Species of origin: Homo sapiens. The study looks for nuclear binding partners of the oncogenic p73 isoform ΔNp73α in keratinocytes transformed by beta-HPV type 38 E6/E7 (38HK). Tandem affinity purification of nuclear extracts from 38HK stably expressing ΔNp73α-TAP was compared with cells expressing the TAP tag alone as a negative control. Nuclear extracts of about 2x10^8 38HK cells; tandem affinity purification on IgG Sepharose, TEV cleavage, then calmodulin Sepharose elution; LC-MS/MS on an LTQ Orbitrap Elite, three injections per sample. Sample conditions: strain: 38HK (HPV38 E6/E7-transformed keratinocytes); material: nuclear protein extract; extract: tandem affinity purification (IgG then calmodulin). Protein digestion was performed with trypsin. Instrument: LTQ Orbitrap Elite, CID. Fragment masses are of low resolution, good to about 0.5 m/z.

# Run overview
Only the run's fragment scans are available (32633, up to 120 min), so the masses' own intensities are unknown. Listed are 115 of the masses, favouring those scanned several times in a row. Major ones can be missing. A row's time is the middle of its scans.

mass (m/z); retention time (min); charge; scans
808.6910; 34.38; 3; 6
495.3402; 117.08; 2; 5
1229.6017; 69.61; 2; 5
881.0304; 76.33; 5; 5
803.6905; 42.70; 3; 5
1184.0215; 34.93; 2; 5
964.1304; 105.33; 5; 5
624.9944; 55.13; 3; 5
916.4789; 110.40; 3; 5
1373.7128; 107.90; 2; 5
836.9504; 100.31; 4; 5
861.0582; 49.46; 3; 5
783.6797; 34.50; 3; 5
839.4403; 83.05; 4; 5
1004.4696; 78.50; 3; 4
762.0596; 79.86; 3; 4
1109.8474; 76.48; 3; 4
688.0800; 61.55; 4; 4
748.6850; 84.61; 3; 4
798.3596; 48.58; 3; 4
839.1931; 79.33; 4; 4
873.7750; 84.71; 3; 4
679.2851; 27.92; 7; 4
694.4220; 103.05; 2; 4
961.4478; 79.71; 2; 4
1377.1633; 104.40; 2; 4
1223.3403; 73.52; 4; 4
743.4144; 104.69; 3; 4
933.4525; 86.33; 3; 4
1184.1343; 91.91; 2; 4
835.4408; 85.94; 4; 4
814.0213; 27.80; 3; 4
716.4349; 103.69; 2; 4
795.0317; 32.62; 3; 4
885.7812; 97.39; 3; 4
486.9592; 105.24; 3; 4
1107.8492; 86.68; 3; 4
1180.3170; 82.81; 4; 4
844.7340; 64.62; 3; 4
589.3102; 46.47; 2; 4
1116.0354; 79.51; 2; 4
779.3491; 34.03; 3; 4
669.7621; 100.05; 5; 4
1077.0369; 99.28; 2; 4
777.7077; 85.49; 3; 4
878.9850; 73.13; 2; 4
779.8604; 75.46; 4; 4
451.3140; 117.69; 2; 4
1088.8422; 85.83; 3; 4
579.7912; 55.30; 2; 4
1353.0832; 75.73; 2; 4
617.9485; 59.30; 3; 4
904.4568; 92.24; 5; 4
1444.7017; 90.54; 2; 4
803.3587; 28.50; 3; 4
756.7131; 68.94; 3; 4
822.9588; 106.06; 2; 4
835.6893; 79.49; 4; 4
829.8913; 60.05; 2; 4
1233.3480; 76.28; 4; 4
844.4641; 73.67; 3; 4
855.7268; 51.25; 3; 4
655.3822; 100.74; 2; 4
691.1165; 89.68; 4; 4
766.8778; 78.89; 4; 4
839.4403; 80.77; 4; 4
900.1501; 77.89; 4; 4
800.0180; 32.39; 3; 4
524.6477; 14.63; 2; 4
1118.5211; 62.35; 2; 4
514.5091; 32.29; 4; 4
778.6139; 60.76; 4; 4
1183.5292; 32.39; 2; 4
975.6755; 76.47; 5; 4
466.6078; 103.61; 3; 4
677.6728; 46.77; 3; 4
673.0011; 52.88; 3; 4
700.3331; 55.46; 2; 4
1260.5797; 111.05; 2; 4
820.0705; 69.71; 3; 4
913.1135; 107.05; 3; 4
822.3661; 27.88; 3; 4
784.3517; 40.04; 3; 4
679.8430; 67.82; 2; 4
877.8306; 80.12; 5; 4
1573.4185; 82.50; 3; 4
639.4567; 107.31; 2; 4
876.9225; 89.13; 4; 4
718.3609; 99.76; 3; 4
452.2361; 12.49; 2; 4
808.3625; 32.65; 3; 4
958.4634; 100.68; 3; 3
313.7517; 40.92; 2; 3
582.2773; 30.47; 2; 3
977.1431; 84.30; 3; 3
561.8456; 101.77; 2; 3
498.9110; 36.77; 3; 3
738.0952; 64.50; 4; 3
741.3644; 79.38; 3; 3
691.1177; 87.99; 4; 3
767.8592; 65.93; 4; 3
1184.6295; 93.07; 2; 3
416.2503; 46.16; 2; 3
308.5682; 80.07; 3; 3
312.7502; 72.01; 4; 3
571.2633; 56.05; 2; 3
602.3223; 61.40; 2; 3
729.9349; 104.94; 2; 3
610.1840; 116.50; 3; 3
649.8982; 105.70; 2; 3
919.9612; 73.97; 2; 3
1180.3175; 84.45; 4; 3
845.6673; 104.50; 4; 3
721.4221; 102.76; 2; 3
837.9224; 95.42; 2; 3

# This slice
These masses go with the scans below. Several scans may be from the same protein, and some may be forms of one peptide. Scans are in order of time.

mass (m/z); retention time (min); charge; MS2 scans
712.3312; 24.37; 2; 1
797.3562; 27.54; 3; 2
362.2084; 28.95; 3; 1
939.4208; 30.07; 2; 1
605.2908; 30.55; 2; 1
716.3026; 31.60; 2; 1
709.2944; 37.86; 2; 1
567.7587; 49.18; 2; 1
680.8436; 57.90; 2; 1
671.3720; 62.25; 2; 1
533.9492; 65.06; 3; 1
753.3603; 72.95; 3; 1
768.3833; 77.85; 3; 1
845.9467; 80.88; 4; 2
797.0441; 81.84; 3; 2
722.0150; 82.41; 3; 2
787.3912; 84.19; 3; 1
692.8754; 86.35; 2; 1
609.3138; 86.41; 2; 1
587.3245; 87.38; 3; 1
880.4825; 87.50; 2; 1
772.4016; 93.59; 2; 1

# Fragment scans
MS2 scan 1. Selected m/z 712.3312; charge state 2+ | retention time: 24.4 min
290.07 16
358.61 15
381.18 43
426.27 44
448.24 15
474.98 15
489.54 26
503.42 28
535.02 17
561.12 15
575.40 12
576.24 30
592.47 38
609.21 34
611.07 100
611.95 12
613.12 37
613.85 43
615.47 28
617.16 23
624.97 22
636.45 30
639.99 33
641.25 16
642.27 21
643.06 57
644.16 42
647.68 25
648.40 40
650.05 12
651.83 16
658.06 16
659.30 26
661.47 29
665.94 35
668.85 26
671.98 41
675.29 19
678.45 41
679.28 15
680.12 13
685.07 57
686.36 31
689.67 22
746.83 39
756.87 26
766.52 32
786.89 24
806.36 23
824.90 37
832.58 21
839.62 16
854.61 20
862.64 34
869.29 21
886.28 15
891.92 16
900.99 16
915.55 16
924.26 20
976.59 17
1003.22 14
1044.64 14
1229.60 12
Proposed peptides: {"HGANPDLRDEDGK": "90%"}
Peak labels: 448.24 [y4] | 592.47 [b6] | 615.47 [y11^2] | 832.58 [y7] | 976.59 [b9] | 1044.64 [y9] | 1229.60 [y11]

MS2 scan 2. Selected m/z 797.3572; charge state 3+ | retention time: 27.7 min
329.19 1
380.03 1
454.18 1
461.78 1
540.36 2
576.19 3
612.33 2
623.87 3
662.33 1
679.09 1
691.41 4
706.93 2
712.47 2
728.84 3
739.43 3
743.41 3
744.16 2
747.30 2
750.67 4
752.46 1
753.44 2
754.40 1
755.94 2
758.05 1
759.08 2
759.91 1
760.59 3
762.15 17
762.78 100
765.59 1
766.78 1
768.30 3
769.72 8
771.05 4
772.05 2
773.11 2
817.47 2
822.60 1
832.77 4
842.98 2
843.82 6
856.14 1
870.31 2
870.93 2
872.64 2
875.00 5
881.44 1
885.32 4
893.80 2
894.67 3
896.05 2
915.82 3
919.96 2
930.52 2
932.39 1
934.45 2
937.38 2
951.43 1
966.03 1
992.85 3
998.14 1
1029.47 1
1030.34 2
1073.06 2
Proposed peptides: not identified

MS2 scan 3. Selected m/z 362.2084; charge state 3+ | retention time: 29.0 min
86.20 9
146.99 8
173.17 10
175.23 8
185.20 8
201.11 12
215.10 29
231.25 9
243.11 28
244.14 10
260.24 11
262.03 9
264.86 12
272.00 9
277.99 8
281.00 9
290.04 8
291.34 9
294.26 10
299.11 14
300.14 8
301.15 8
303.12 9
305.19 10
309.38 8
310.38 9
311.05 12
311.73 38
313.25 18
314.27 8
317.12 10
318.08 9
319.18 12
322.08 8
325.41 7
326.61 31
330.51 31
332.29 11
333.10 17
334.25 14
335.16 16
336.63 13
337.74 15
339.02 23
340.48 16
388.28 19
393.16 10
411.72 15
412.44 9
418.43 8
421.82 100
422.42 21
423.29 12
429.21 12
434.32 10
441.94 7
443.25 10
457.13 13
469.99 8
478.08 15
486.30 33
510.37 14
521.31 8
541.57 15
Proposed peptides: {"ESLVIDRPR": "85%", "anything else": "15%"}
Peak labels: 86.20 [imm L/I] | 175.23 [y1] | 429.21 [b4]

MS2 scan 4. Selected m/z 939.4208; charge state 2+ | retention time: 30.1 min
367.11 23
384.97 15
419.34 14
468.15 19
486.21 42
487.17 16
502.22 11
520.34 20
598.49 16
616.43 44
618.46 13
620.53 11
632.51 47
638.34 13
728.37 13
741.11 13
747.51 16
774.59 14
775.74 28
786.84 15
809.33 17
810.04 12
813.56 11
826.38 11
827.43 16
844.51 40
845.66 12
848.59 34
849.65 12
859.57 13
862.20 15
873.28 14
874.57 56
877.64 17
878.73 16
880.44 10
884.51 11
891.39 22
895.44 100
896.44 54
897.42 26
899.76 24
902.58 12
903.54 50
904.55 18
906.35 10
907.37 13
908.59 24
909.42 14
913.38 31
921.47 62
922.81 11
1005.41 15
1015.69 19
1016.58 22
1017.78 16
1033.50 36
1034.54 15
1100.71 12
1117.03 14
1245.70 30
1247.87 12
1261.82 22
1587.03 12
Proposed peptides: {"ERNTDQASMPDNTAAQK as its M+1 isotope": "50%", "anything else": "50%"}
Peak labels: 598.49 [b5-H2O] | 616.43 [b5] | 632.51 [y6] | 747.51 [y7] | 844.51 [y8] | 845.66 [y8 13C] | 874.57 [y16^2] | 884.51 [b8-H2O] | 902.58 [b8] | 1016.58 [b9-NH3] | 1033.50 [b9] | 1034.54 [b9 13C] | 1245.70 [b11] | 1261.82 [y12]

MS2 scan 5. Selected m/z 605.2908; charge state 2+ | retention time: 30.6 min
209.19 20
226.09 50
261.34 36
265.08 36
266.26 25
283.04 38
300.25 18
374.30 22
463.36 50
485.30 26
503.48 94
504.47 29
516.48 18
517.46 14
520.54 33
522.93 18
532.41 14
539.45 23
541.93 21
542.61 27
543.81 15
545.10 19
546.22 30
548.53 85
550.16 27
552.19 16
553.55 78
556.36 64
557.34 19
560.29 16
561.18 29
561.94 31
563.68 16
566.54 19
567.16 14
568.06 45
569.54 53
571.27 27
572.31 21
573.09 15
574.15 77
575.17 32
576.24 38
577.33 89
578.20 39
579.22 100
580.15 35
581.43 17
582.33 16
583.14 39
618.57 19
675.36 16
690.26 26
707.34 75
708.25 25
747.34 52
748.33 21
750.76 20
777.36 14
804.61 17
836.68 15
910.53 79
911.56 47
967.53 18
Proposed peptides: {"(cam)-NKYEDEINK": "65%", "NK(cam)YEDEINK": "10%", "anything else": "25%"}
The peaks do not settle the modification site.
Peak labels (top candidate): 261.34 [y2] | 300.25 [b2] | 374.30 [y3] | 463.36 [b3] | 503.48 [y4] | 504.47 [y4 13C] | 618.57 [y5] | 707.34 [b5] | 708.25 [b5 13C] | 747.34 [y6] | 748.33 [y6 13C] | 910.53 [y7] | 911.56 [y7 13C]

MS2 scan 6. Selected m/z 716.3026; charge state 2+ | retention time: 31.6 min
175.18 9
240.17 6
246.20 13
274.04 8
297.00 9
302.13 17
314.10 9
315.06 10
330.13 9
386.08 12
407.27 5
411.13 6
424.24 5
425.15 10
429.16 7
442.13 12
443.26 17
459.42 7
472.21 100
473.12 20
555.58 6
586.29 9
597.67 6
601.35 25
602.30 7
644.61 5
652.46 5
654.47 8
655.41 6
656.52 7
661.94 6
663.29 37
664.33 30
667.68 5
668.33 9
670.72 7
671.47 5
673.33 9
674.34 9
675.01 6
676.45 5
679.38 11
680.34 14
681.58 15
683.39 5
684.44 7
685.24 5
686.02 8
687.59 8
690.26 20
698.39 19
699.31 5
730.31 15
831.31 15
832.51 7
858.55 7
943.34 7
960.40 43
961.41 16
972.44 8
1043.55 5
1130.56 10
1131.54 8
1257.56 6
Proposed peptides: {"(cam)-DESANQEEPEAR": "55%", "DE(cam)SANQEEPEAR": "10%", "D(cam)ESANQEEPEAR": "10%", "anything else": "25%"}
The peaks do not settle the modification site.
Peak labels (top candidate): 175.18 [y1] | 246.20 [y2] | 274.04 [a2] | 302.13 [b2] | 442.13 [b4-H2O] | 472.21 [y4] | 473.12 [y4 13C] | 601.35 [y5] | 602.30 [y5 13C] | 674.34 [a6] | 684.44 [b6-H2O] | 730.31 [y6] | 831.31 [b7] | 832.51 [b7 13C] | 858.55 [y7] | 943.34 [b8-NH3] | 960.40 [b8] | 961.41 [b8 13C] | 972.44 [y8] | 1043.55 [y9] | 1130.56 [y10] | 1131.54 [y10 13C] | 1257.56 [b11]

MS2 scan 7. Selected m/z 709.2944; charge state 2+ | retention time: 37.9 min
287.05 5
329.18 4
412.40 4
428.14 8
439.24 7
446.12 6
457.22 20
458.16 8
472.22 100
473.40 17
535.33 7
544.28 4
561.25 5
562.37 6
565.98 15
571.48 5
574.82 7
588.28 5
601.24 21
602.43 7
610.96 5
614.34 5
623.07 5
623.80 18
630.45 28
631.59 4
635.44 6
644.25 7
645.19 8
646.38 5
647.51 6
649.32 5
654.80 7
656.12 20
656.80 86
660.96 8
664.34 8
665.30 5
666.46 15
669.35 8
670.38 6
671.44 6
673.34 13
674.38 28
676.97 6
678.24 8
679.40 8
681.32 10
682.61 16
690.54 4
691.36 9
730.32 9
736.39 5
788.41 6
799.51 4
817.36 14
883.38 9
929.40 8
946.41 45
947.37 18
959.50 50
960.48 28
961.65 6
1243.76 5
Proposed peptides: {"(carb)-DESANQEEPEAR": "85%", "anything else": "15%"}
Peak labels: 428.14 [b4-H2O] | 446.12 [b4] | 472.22 [y4] | 473.40 [y4 13C] | 565.98 [y10^2] | 601.24 [y5] | 602.43 [y5 13C] | 630.45 [y11^2] | 730.32 [y6] | 817.36 [b7] | 929.40 [b8-NH3] | 946.41 [b8] | 947.37 [b8 13C]

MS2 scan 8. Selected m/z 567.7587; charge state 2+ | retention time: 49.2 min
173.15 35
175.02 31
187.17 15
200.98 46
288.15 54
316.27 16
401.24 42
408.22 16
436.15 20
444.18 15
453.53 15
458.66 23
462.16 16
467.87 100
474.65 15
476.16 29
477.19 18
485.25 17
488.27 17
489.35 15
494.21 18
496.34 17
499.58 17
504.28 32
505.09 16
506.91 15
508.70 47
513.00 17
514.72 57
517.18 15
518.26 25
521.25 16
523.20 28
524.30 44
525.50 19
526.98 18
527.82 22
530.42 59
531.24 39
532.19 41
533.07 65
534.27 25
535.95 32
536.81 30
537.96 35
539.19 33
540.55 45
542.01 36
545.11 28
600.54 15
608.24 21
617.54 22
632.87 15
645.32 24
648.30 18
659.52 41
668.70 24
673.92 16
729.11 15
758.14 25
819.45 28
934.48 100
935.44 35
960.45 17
Proposed peptides: {"AEDC(cam)EELLR": "99%"}
Peak labels: 173.15 [a2] | 175.02 [y1] | 200.98 [b2] | 288.15 [y2 or a3] | 316.27 [b3] | 401.24 [y3] | 467.87 [y7^2] | 476.16 [b4] | 530.42 [y4] | 532.19 [y8^2] | 659.52 [y5] | 819.45 [y6] | 934.48 [y7] | 935.44 [y7 13C] | 960.45 [b8]

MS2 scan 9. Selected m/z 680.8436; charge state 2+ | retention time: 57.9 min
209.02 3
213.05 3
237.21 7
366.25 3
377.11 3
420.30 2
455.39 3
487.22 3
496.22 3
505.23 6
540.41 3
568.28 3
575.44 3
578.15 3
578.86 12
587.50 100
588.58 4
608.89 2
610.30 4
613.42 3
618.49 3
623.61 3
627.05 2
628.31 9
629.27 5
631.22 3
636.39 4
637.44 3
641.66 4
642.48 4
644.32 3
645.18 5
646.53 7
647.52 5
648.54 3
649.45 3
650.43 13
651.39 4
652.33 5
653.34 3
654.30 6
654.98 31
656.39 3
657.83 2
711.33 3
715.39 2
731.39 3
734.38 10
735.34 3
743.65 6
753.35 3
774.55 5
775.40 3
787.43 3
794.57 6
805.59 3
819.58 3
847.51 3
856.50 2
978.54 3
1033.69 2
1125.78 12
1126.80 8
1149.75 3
Proposed peptides: {"VIDC(cam)VVGLQDDK": "95%"}
Peak labels: 505.23 [y4] | 587.50 [b5] | 588.58 [b5 13C] | 618.49 [y5] | 743.65 [b7] | 774.55 [y7] | 1033.69 [y9]

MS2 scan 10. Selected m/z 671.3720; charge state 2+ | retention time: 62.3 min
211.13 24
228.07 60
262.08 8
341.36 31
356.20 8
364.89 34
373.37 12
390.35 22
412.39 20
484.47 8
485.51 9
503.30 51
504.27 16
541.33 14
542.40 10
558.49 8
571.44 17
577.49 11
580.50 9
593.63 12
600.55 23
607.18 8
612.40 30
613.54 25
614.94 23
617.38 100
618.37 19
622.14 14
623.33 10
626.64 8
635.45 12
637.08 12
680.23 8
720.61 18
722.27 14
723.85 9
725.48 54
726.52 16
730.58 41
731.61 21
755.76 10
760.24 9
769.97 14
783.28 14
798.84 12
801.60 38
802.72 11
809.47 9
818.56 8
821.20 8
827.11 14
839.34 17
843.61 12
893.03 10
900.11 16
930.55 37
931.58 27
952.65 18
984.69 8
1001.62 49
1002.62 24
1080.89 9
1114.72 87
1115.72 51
Proposed peptides: {"VQIAEAINLQDK": "99%"}
Peak labels: 211.13 [b2-NH3] | 228.07 [b2] | 262.08 [y2] | 341.36 [b3] | 390.35 [y3] | 412.39 [b4] | 503.30 [y4] | 504.27 [y4 13C] | 541.33 [b5] | 612.40 [b6] | 617.38 [y5] | 618.37 [y5 13C] | 622.14 [y11^2] | 725.48 [b7] | 726.52 [b7 13C] | 730.58 [y6] | 731.61 [y6 13C] | 801.60 [y7] | 802.72 [y7 13C] | 930.55 [y8] | 931.58 [y8 13C] | 952.65 [b9] | 984.69 [y9-NH3] | 1001.62 [y9] | 1002.62 [y9 13C] | 1114.72 [y10] | 1115.72 [y10 13C]

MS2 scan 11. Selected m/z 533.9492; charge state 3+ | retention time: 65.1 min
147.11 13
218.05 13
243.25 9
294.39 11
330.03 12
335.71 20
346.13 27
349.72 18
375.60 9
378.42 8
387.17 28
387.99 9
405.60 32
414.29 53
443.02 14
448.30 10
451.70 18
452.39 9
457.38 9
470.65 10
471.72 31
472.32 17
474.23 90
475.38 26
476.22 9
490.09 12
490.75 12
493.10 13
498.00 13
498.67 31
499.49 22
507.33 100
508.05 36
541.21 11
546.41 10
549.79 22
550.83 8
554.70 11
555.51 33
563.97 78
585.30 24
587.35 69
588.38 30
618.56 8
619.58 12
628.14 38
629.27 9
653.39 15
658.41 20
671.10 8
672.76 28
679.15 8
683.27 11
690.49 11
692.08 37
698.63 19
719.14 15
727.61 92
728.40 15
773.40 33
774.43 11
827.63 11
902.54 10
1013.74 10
Proposed peptides: {"NKLNDLEDALQQAK": "99%"}
Peak labels: 147.11 [y1] | 218.05 [y2] | 243.25 [b2] | 294.39 [y5^2] | 346.13 [y3] | 349.72 [b6^2] | 387.17 [y7^2] | 414.29 [b7^2] | 451.70 [y8^2] | 471.72 [b8^2] | 474.23 [y4] | 475.38 [y4 13C] | 507.33 [b9^2] | 508.05 [y9^2] | 563.97 [b10^2] | 585.30 [b5] | 587.35 [y5] | 588.38 [y5 13C] | 628.14 [b11^2] | 658.41 [y6] | 692.08 [b12^2] | 727.61 [b13^2] | 773.40 [y7] | 774.43 [y7 13C] | 902.54 [y8]

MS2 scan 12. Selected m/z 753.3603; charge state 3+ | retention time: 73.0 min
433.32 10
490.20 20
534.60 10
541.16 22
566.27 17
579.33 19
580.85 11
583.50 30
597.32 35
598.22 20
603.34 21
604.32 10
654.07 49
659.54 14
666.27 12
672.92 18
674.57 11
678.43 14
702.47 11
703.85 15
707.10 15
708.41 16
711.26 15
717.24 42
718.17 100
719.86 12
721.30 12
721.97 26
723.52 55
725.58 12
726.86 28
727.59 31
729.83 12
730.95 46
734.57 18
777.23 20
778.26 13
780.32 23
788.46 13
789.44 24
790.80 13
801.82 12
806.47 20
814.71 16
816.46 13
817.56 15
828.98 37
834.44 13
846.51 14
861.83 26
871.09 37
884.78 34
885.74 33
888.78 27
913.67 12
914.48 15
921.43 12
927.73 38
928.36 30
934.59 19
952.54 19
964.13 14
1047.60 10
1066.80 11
Proposed peptides: {"HQHDFDENGIIYWIGTNAK": "99%"}
Peak labels: 433.32 [y4] | 490.20 [y5] | 597.32 [b10^2] | 603.34 [y6] | 604.32 [y6 13C] | 654.07 [b11^2] | 780.32 [b6] | 789.44 [y7] | 871.09 [y15^2] | 884.78 [b14^2] | 913.67 [b15^2] | 928.36 [y16^2] | 952.54 [y8] | 964.13 [b16^2]

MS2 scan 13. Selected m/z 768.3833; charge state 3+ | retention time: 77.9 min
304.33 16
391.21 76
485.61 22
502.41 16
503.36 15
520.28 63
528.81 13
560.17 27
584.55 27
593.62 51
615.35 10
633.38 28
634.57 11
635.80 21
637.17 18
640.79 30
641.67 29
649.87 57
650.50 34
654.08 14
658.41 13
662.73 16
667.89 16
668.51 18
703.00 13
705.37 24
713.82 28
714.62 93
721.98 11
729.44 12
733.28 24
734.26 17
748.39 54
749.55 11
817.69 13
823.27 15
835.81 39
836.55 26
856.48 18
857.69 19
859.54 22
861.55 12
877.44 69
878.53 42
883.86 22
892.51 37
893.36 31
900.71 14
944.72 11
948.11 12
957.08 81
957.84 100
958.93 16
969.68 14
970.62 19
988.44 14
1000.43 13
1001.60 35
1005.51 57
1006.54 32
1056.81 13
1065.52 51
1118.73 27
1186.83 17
Proposed peptides: {"IRELESQISELQEDLESER": "99%"}
Peak labels: 304.33 [y2] | 391.21 [y3] | 485.61 [b8^2] | 520.28 [y4] | 528.81 [b9^2] | 560.17 [y9^2] | 584.55 [b10-H2O^2] | 593.62 [b10^2] | 615.35 [y5-H2O or y10-H2O^2] | 633.38 [y5] | 634.57 [y5 13C] | 649.87 [b11^2] | 667.89 [y11^2] | 748.39 [y6] | 749.55 [y6 13C] | 835.81 [b14^2] | 856.48 [b7] | 877.44 [y7] | 878.53 [y7 13C] | 892.51 [b15^2] | 948.11 [b16-H2O^2] | 957.08 [b16^2] | 969.68 [b8] | 988.44 [y8-NH3] | 1005.51 [y8] | 1006.54 [y8 13C]

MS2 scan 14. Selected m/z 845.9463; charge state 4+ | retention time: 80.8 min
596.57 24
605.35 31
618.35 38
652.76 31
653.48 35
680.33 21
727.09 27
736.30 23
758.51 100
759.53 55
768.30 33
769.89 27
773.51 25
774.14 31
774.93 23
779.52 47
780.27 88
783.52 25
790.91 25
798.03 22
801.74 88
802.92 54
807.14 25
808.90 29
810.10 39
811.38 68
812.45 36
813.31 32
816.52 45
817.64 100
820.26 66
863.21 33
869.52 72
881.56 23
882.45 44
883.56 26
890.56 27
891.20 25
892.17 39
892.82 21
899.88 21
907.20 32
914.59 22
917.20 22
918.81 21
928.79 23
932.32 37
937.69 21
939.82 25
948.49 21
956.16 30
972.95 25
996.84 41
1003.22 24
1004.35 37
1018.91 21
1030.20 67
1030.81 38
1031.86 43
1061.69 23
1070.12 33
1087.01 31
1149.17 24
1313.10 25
Proposed peptides: {"MFPTIRVSFSGVDPEAKYIVLMDIVPVDNK": "90%"}
Peak labels: 768.30 [y21^3 or b14^2] | 932.32 [b8 or b17^2] | 972.95 [y17^2] | 1030.20 [y18^2 or y9] | 1070.12 [b19^2]

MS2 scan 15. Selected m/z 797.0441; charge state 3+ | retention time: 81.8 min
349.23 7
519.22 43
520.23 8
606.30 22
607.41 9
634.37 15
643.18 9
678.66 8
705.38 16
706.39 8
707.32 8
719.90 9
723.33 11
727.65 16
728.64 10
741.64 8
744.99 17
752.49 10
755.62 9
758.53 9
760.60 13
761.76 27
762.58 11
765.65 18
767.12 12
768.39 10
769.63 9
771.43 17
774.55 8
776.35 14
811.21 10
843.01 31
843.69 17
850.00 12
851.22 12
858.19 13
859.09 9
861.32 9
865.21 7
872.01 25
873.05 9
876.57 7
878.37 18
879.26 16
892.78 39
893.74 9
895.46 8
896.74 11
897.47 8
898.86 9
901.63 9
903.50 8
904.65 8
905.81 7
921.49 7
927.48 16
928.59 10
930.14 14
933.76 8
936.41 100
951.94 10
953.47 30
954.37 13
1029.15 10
Proposed peptides: {"GC(cam)SDVDPGIQGVVTDLAVSDAGEK": "90%"}
Peak labels: 519.22 [y5 or b5] | 606.30 [y6] | 607.41 [y6 13C] | 705.38 [y7] | 706.39 [y7 13C] | 744.99 [y15^2] | 776.35 [y8] | 843.01 [b17^2] | 892.78 [b18^2] | 936.41 [y19^2 or b19^2] | 1029.15 [b21^2]

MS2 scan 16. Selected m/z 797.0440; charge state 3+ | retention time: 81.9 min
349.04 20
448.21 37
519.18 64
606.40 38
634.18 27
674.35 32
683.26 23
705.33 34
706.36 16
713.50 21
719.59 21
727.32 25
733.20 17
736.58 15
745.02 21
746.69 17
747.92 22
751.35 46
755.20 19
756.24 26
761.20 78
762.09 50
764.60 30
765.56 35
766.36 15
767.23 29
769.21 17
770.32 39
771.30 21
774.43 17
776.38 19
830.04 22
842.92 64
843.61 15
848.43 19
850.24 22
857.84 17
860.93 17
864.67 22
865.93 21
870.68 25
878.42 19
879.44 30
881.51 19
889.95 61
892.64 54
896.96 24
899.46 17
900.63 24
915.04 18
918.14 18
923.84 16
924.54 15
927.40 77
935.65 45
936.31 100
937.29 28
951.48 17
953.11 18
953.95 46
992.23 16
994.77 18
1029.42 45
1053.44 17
The same precursor as scan 15 and at about the same time. The peaks in common include that scan's b17^2, b18^2, y6, y7, y8 and y15^2.
Proposed peptides: {"GC(cam)SDVDPGIQGVVTDLAVSDAGEK": "90%"}
Peak labels: 519.18 [y5 or b5] | 606.40 [y6] | 634.18 [b6] | 705.33 [y7] | 706.36 [y7 13C] | 745.02 [y15^2] | 770.32 [b8-H2O] | 771.30 [b8-H2O 13C] | 776.38 [y8] | 830.04 [y17^2] | 842.92 [b17^2] | 878.42 [y18^2] | 892.64 [b18^2] | 936.31 [y19^2 or b19^2] | 1029.42 [b10]

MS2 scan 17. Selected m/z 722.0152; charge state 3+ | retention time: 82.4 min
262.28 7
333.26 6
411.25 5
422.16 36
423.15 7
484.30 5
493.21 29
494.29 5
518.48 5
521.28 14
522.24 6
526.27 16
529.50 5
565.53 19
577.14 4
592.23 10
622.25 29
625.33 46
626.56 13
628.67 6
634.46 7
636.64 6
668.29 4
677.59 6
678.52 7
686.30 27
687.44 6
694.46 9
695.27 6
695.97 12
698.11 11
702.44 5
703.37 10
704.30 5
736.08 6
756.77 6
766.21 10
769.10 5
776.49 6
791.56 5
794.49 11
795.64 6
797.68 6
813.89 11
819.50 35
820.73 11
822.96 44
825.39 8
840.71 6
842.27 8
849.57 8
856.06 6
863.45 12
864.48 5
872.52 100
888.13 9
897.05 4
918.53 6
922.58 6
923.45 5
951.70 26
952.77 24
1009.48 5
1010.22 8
Proposed peptides: {"HQFAPGTFSGVLQC(cam)LVC(cam)DK": "99%"}
Peak labels: 262.28 [y2] | 422.16 [y3] | 423.15 [y3 13C] | 484.30 [b4] | 521.28 [y4] | 522.24 [y4 13C] | 565.53 [b11^2] | 622.25 [b12^2] | 634.46 [y5] | 686.30 [b13^2] | 766.21 [b14^2] | 794.49 [y6] | 795.64 [y6 13C] | 813.89 [b15-NH3^2 or b15-H2O^2] | 922.58 [y7] | 923.45 [y7 13C] | 1009.48 [b18^2]

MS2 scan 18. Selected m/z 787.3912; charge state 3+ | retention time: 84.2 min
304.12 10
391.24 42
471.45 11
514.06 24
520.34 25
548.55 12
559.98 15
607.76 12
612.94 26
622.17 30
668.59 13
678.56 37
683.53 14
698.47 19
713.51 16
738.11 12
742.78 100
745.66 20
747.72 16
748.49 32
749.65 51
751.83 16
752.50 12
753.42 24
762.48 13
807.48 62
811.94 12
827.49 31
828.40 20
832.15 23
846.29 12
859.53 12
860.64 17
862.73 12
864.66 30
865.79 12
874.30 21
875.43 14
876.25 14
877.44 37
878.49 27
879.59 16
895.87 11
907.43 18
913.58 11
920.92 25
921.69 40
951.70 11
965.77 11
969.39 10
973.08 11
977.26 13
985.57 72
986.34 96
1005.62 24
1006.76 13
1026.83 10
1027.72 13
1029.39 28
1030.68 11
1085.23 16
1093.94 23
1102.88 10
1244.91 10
Against scan 13, the neutral mass is about 57.02 Da heavier. Recurring here: scan 13's y2, y3, y4, y6, y7, y8 and y9^2. Shifted by that mass, divided by the ion's charge: that scan's b7 to 913.58, b8^2 to 514.06, b10^2 to 622.17, b11^2 to 678.56, b14^2 to 864.66.
Proposed peptides: {"(cam)-IRELESQISELQEDLESER": "55%", "IRELE(cam)SQISELQEDLESER": "10%", "IRE(cam)LESQISELQEDLESER": "10%", "anything else": "25%"}
The peaks do not settle the modification site.
Peak labels (top candidate): 304.12 [y2] | 391.24 [y3] | 514.06 [b8^2] | 520.34 [y4] | 548.55 [b9-H2O^2] | 559.98 [y9^2] | 612.94 [b10-H2O^2] | 622.17 [b10^2] | 678.56 [b11^2] | 698.47 [b5] | 742.78 [b12^2] | 748.49 [y6] | 832.15 [y14^2] | 864.66 [b14^2] | 877.44 [y7] | 913.58 [b7] | 985.57 [b16^2] | 1005.62 [y8] | 1006.76 [y8 13C] | 1029.39 [b17^2] | 1093.94 [b18^2]

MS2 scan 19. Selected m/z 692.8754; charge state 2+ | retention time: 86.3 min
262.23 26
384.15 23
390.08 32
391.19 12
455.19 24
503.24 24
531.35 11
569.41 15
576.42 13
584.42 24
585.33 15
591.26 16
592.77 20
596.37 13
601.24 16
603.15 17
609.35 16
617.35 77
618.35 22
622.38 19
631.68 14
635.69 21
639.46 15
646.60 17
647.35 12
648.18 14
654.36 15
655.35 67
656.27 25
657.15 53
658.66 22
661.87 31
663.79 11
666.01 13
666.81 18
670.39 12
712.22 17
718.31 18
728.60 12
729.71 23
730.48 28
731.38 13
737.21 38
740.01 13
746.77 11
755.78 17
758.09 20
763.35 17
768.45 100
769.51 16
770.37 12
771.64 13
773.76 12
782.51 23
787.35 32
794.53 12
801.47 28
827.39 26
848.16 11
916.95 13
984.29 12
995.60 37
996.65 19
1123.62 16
Relative to scan 10, this peptide measures about 43.01 Da heavier. Recurring here: scan 10's y2, y3, y4, y5, y6 and y7. Shifted by that mass: that scan's b3 to 384.15, b4 to 455.19, b5 to 584.42, b6 to 655.35, b7 to 768.45.
Proposed peptides: {"(carb)-VQIAEAINLQDK": "90%"}
Peak labels: 262.23 [y2] | 384.15 [b3] | 390.08 [y3] | 455.19 [b4] | 503.24 [y4] | 584.42 [b5] | 617.35 [y5] | 618.35 [y5 13C] | 655.35 [b6] | 656.27 [b6 13C] | 730.48 [y6] | 731.38 [y6 13C] | 768.45 [b7] | 769.51 [b7 13C] | 801.47 [y7] | 995.60 [b9] | 996.65 [b9 13C] | 1123.62 [b10]

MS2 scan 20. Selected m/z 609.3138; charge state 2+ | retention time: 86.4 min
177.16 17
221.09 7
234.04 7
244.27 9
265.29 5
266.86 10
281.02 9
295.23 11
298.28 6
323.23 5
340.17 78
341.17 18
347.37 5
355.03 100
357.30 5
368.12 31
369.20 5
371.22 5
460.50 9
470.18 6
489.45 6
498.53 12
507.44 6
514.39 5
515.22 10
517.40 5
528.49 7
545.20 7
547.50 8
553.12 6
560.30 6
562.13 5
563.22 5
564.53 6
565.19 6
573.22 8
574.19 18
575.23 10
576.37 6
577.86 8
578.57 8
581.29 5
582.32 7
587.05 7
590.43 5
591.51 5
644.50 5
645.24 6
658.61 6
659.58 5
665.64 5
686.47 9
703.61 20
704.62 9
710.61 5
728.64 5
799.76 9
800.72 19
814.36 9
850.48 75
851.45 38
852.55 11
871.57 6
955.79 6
Proposed peptides: {"(cam)-FYFENLLSK": "85%", "anything else": "15%"}
Peak labels: 177.16 [a1] | 234.04 [y2] | 340.17 [a2] | 347.37 [y3] | 368.12 [b2] | 369.20 [b2 13C] | 460.50 [y4] | 515.22 [b3] | 574.19 [y5] | 686.47 [y6-NH3] | 703.61 [y6] | 704.62 [y6 13C] | 850.48 [y7] | 851.45 [y7 13C] | 871.57 [b6]

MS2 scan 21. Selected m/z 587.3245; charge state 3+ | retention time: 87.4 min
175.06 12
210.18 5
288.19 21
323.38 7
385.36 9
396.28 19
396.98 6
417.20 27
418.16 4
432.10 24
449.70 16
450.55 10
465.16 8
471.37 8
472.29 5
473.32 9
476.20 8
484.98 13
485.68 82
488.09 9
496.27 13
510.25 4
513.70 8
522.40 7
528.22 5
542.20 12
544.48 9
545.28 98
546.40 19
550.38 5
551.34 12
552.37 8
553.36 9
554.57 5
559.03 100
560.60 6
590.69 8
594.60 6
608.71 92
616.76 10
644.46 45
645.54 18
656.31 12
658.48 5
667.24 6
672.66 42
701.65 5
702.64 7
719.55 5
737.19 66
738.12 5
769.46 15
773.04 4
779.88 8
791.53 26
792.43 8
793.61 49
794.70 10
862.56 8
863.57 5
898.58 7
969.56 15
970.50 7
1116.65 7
Proposed peptides: {"(cam)-VKEEIIEAFVQELR": "50%", "VKEE(cam)IIEAFVQELR": "10%", "VKE(cam)EIIEAFVQELR": "10%", "VK(cam)EEIIEAFVQELR": "5%", "anything else": "25%"}
The peaks do not settle the modification site.
Peak labels (top candidate): 175.06 [y1] | 288.19 [y2] | 385.36 [b6^2] | 396.28 [y6^2 or b3-H2O] | 417.20 [y3] | 418.16 [y3 13C] | 432.10 [y7^2] | 449.70 [b7^2] | 476.20 [b8-H2O^2] | 485.68 [b8^2] | 496.27 [y8^2] | 528.22 [y4-NH3] | 545.28 [y4] | 546.40 [y4 13C] | 559.03 [b9^2] | 608.71 [b10^2] | 644.46 [y5] | 645.54 [y5 13C] | 656.31 [b5] | 672.66 [b11^2] | 737.19 [b12^2] | 769.46 [b6] | 791.53 [y6] | 792.43 [y6 13C] | 793.61 [b13^2] | 862.56 [y7] | 863.57 [y7 13C] | 898.58 [b7] | 969.56 [b8] | 970.50 [b8 13C] | 1116.65 [b9]

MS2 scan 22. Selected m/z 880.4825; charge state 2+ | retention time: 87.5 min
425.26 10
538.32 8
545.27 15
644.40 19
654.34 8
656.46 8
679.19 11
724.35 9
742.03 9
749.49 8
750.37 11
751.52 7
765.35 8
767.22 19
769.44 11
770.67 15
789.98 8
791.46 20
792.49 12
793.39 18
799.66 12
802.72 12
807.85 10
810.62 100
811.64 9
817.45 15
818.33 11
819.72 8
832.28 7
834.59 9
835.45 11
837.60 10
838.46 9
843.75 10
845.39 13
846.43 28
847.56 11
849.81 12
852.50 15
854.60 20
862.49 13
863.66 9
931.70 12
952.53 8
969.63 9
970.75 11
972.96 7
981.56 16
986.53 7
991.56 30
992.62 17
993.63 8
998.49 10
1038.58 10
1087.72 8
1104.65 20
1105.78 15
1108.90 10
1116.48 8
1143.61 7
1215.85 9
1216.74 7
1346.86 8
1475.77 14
Proposed peptides: {"(cam)-VKEEIIEAFVQELR": "85%", "anything else": "15%"}
Peak labels: 545.27 [y4] | 644.40 [y5] | 656.46 [b5] | 769.44 [b6] | 791.46 [y6] | 792.49 [y6 13C] | 802.72 [y13^2] | 862.49 [y7] | 863.66 [y7 13C] | 952.53 [b8-NH3] | 969.63 [b8] | 991.56 [y8] | 992.62 [y8 13C] | 1087.72 [y9-NH3] | 1104.65 [y9] | 1105.78 [y9 13C] | 1116.48 [b9] | 1346.86 [y11] | 1475.77 [y12]

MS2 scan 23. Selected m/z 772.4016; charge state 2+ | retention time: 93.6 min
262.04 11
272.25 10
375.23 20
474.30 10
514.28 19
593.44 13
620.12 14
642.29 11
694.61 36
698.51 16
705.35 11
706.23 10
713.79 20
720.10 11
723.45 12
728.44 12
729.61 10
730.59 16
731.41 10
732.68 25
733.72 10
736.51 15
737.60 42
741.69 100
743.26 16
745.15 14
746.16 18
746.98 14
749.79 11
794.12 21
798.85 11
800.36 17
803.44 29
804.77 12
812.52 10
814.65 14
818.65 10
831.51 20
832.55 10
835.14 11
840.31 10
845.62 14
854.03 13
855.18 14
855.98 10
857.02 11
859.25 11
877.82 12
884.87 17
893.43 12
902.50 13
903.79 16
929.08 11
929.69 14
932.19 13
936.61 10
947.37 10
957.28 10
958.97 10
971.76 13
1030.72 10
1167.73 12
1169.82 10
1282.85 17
Proposed peptides: {"(carb)-LSAQAQVAEDILDK": "85%", "anything else": "15%"}
Peak labels: 262.04 [y2] | 375.23 [y3] | 514.28 [b5] | 642.29 [b6] | 694.61 [y13^2] | 723.45 [b7-H2O] | 741.69 [b7] | 803.44 [y7] | 812.52 [b8] | 902.50 [y8] | 1030.72 [y9] | 1169.82 [b11] | 1282.85 [b12]

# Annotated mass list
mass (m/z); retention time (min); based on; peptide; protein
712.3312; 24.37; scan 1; HGANPDLRDEDGK; HECTD1
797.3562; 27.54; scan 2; unknown; -
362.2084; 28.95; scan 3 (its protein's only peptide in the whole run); ESLVIDRPR; CHD6 (rests on one peptide)
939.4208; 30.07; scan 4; ERNTDQASMPDNTAAQK as its M+1 isotope (uncertain); MYH9 (or a close relative), if the peptide is right
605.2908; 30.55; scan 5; (cam)-NKYEDEINK (uncertain); KRT1 (or a close relative), if the peptide is right
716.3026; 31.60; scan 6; (cam)-DESANQEEPEAR (uncertain); VASP, if the peptide is right
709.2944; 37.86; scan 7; (carb)-DESANQEEPEAR; VASP
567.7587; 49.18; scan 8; AEDC(cam)EELLR; LRCH1
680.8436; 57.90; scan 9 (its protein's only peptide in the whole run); VIDC(cam)VVGLQDDK; WHAMM (rests on one peptide)
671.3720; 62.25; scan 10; VQIAEAINLQDK; GAPVD1
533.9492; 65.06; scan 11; NKLNDLEDALQQAK; KRT1 (or a close relative)
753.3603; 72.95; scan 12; HQHDFDENGIIYWIGTNAK; HECTD1
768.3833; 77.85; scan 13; IRELESQISELQEDLESER; MYH9
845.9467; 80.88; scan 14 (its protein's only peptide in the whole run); MFPTIRVSFSGVDPEAKYIVLMDIVPVDNK; TBX20 (rests on one peptide)
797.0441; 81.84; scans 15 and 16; GC(cam)SDVDPGIQGVVTDLAVSDAGEK; ARHGEF28
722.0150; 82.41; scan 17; HQFAPGTFSGVLQC(cam)LVC(cam)DK; ARHGEF28
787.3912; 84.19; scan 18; (cam)-IRELESQISELQEDLESER (uncertain); MYH9, if the peptide is right
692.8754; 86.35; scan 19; (carb)-VQIAEAINLQDK; GAPVD1
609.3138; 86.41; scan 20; (cam)-FYFENLLSK; CAMK2G
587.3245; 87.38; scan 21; (cam)-VKEEIIEAFVQELR (only a guess); VASP, if the peptide is right
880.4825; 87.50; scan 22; (cam)-VKEEIIEAFVQELR; VASP
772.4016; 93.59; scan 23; (carb)-LSAQAQVAEDILDK; GAPVD1

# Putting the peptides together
- Scans 1 and 12: 2 peptides of E3 ubiquitin-protein ligase HECTD1 (HECTD1, Q9ULT8). These scans cover residues 449-461 and 1067-1085 of its 2610 residues.
- Scans 7 and 22: 2 peptides of Vasodilator-stimulated phosphoprotein (VASP, P50552). These scans cover residues 287-298 and 362-375 of its 380 residues. Scans 6 and 21 may belong here too.
- Scans 10, 19 and 23: 2 peptides of GTPase-activating protein and VPS9 domain-containing protein 1 (GAPVD1, Q14C86). These scans cover residues 1022-1035 and 1164-1175 of its 1478 residues.
- Scans 15, 16 and 17: 2 peptides of Rho guanine nucleotide exchange factor 28 (ARHGEF28, Q8N1W1). These scans cover residues 653-671 and 1335-1358 of its 1705 residues.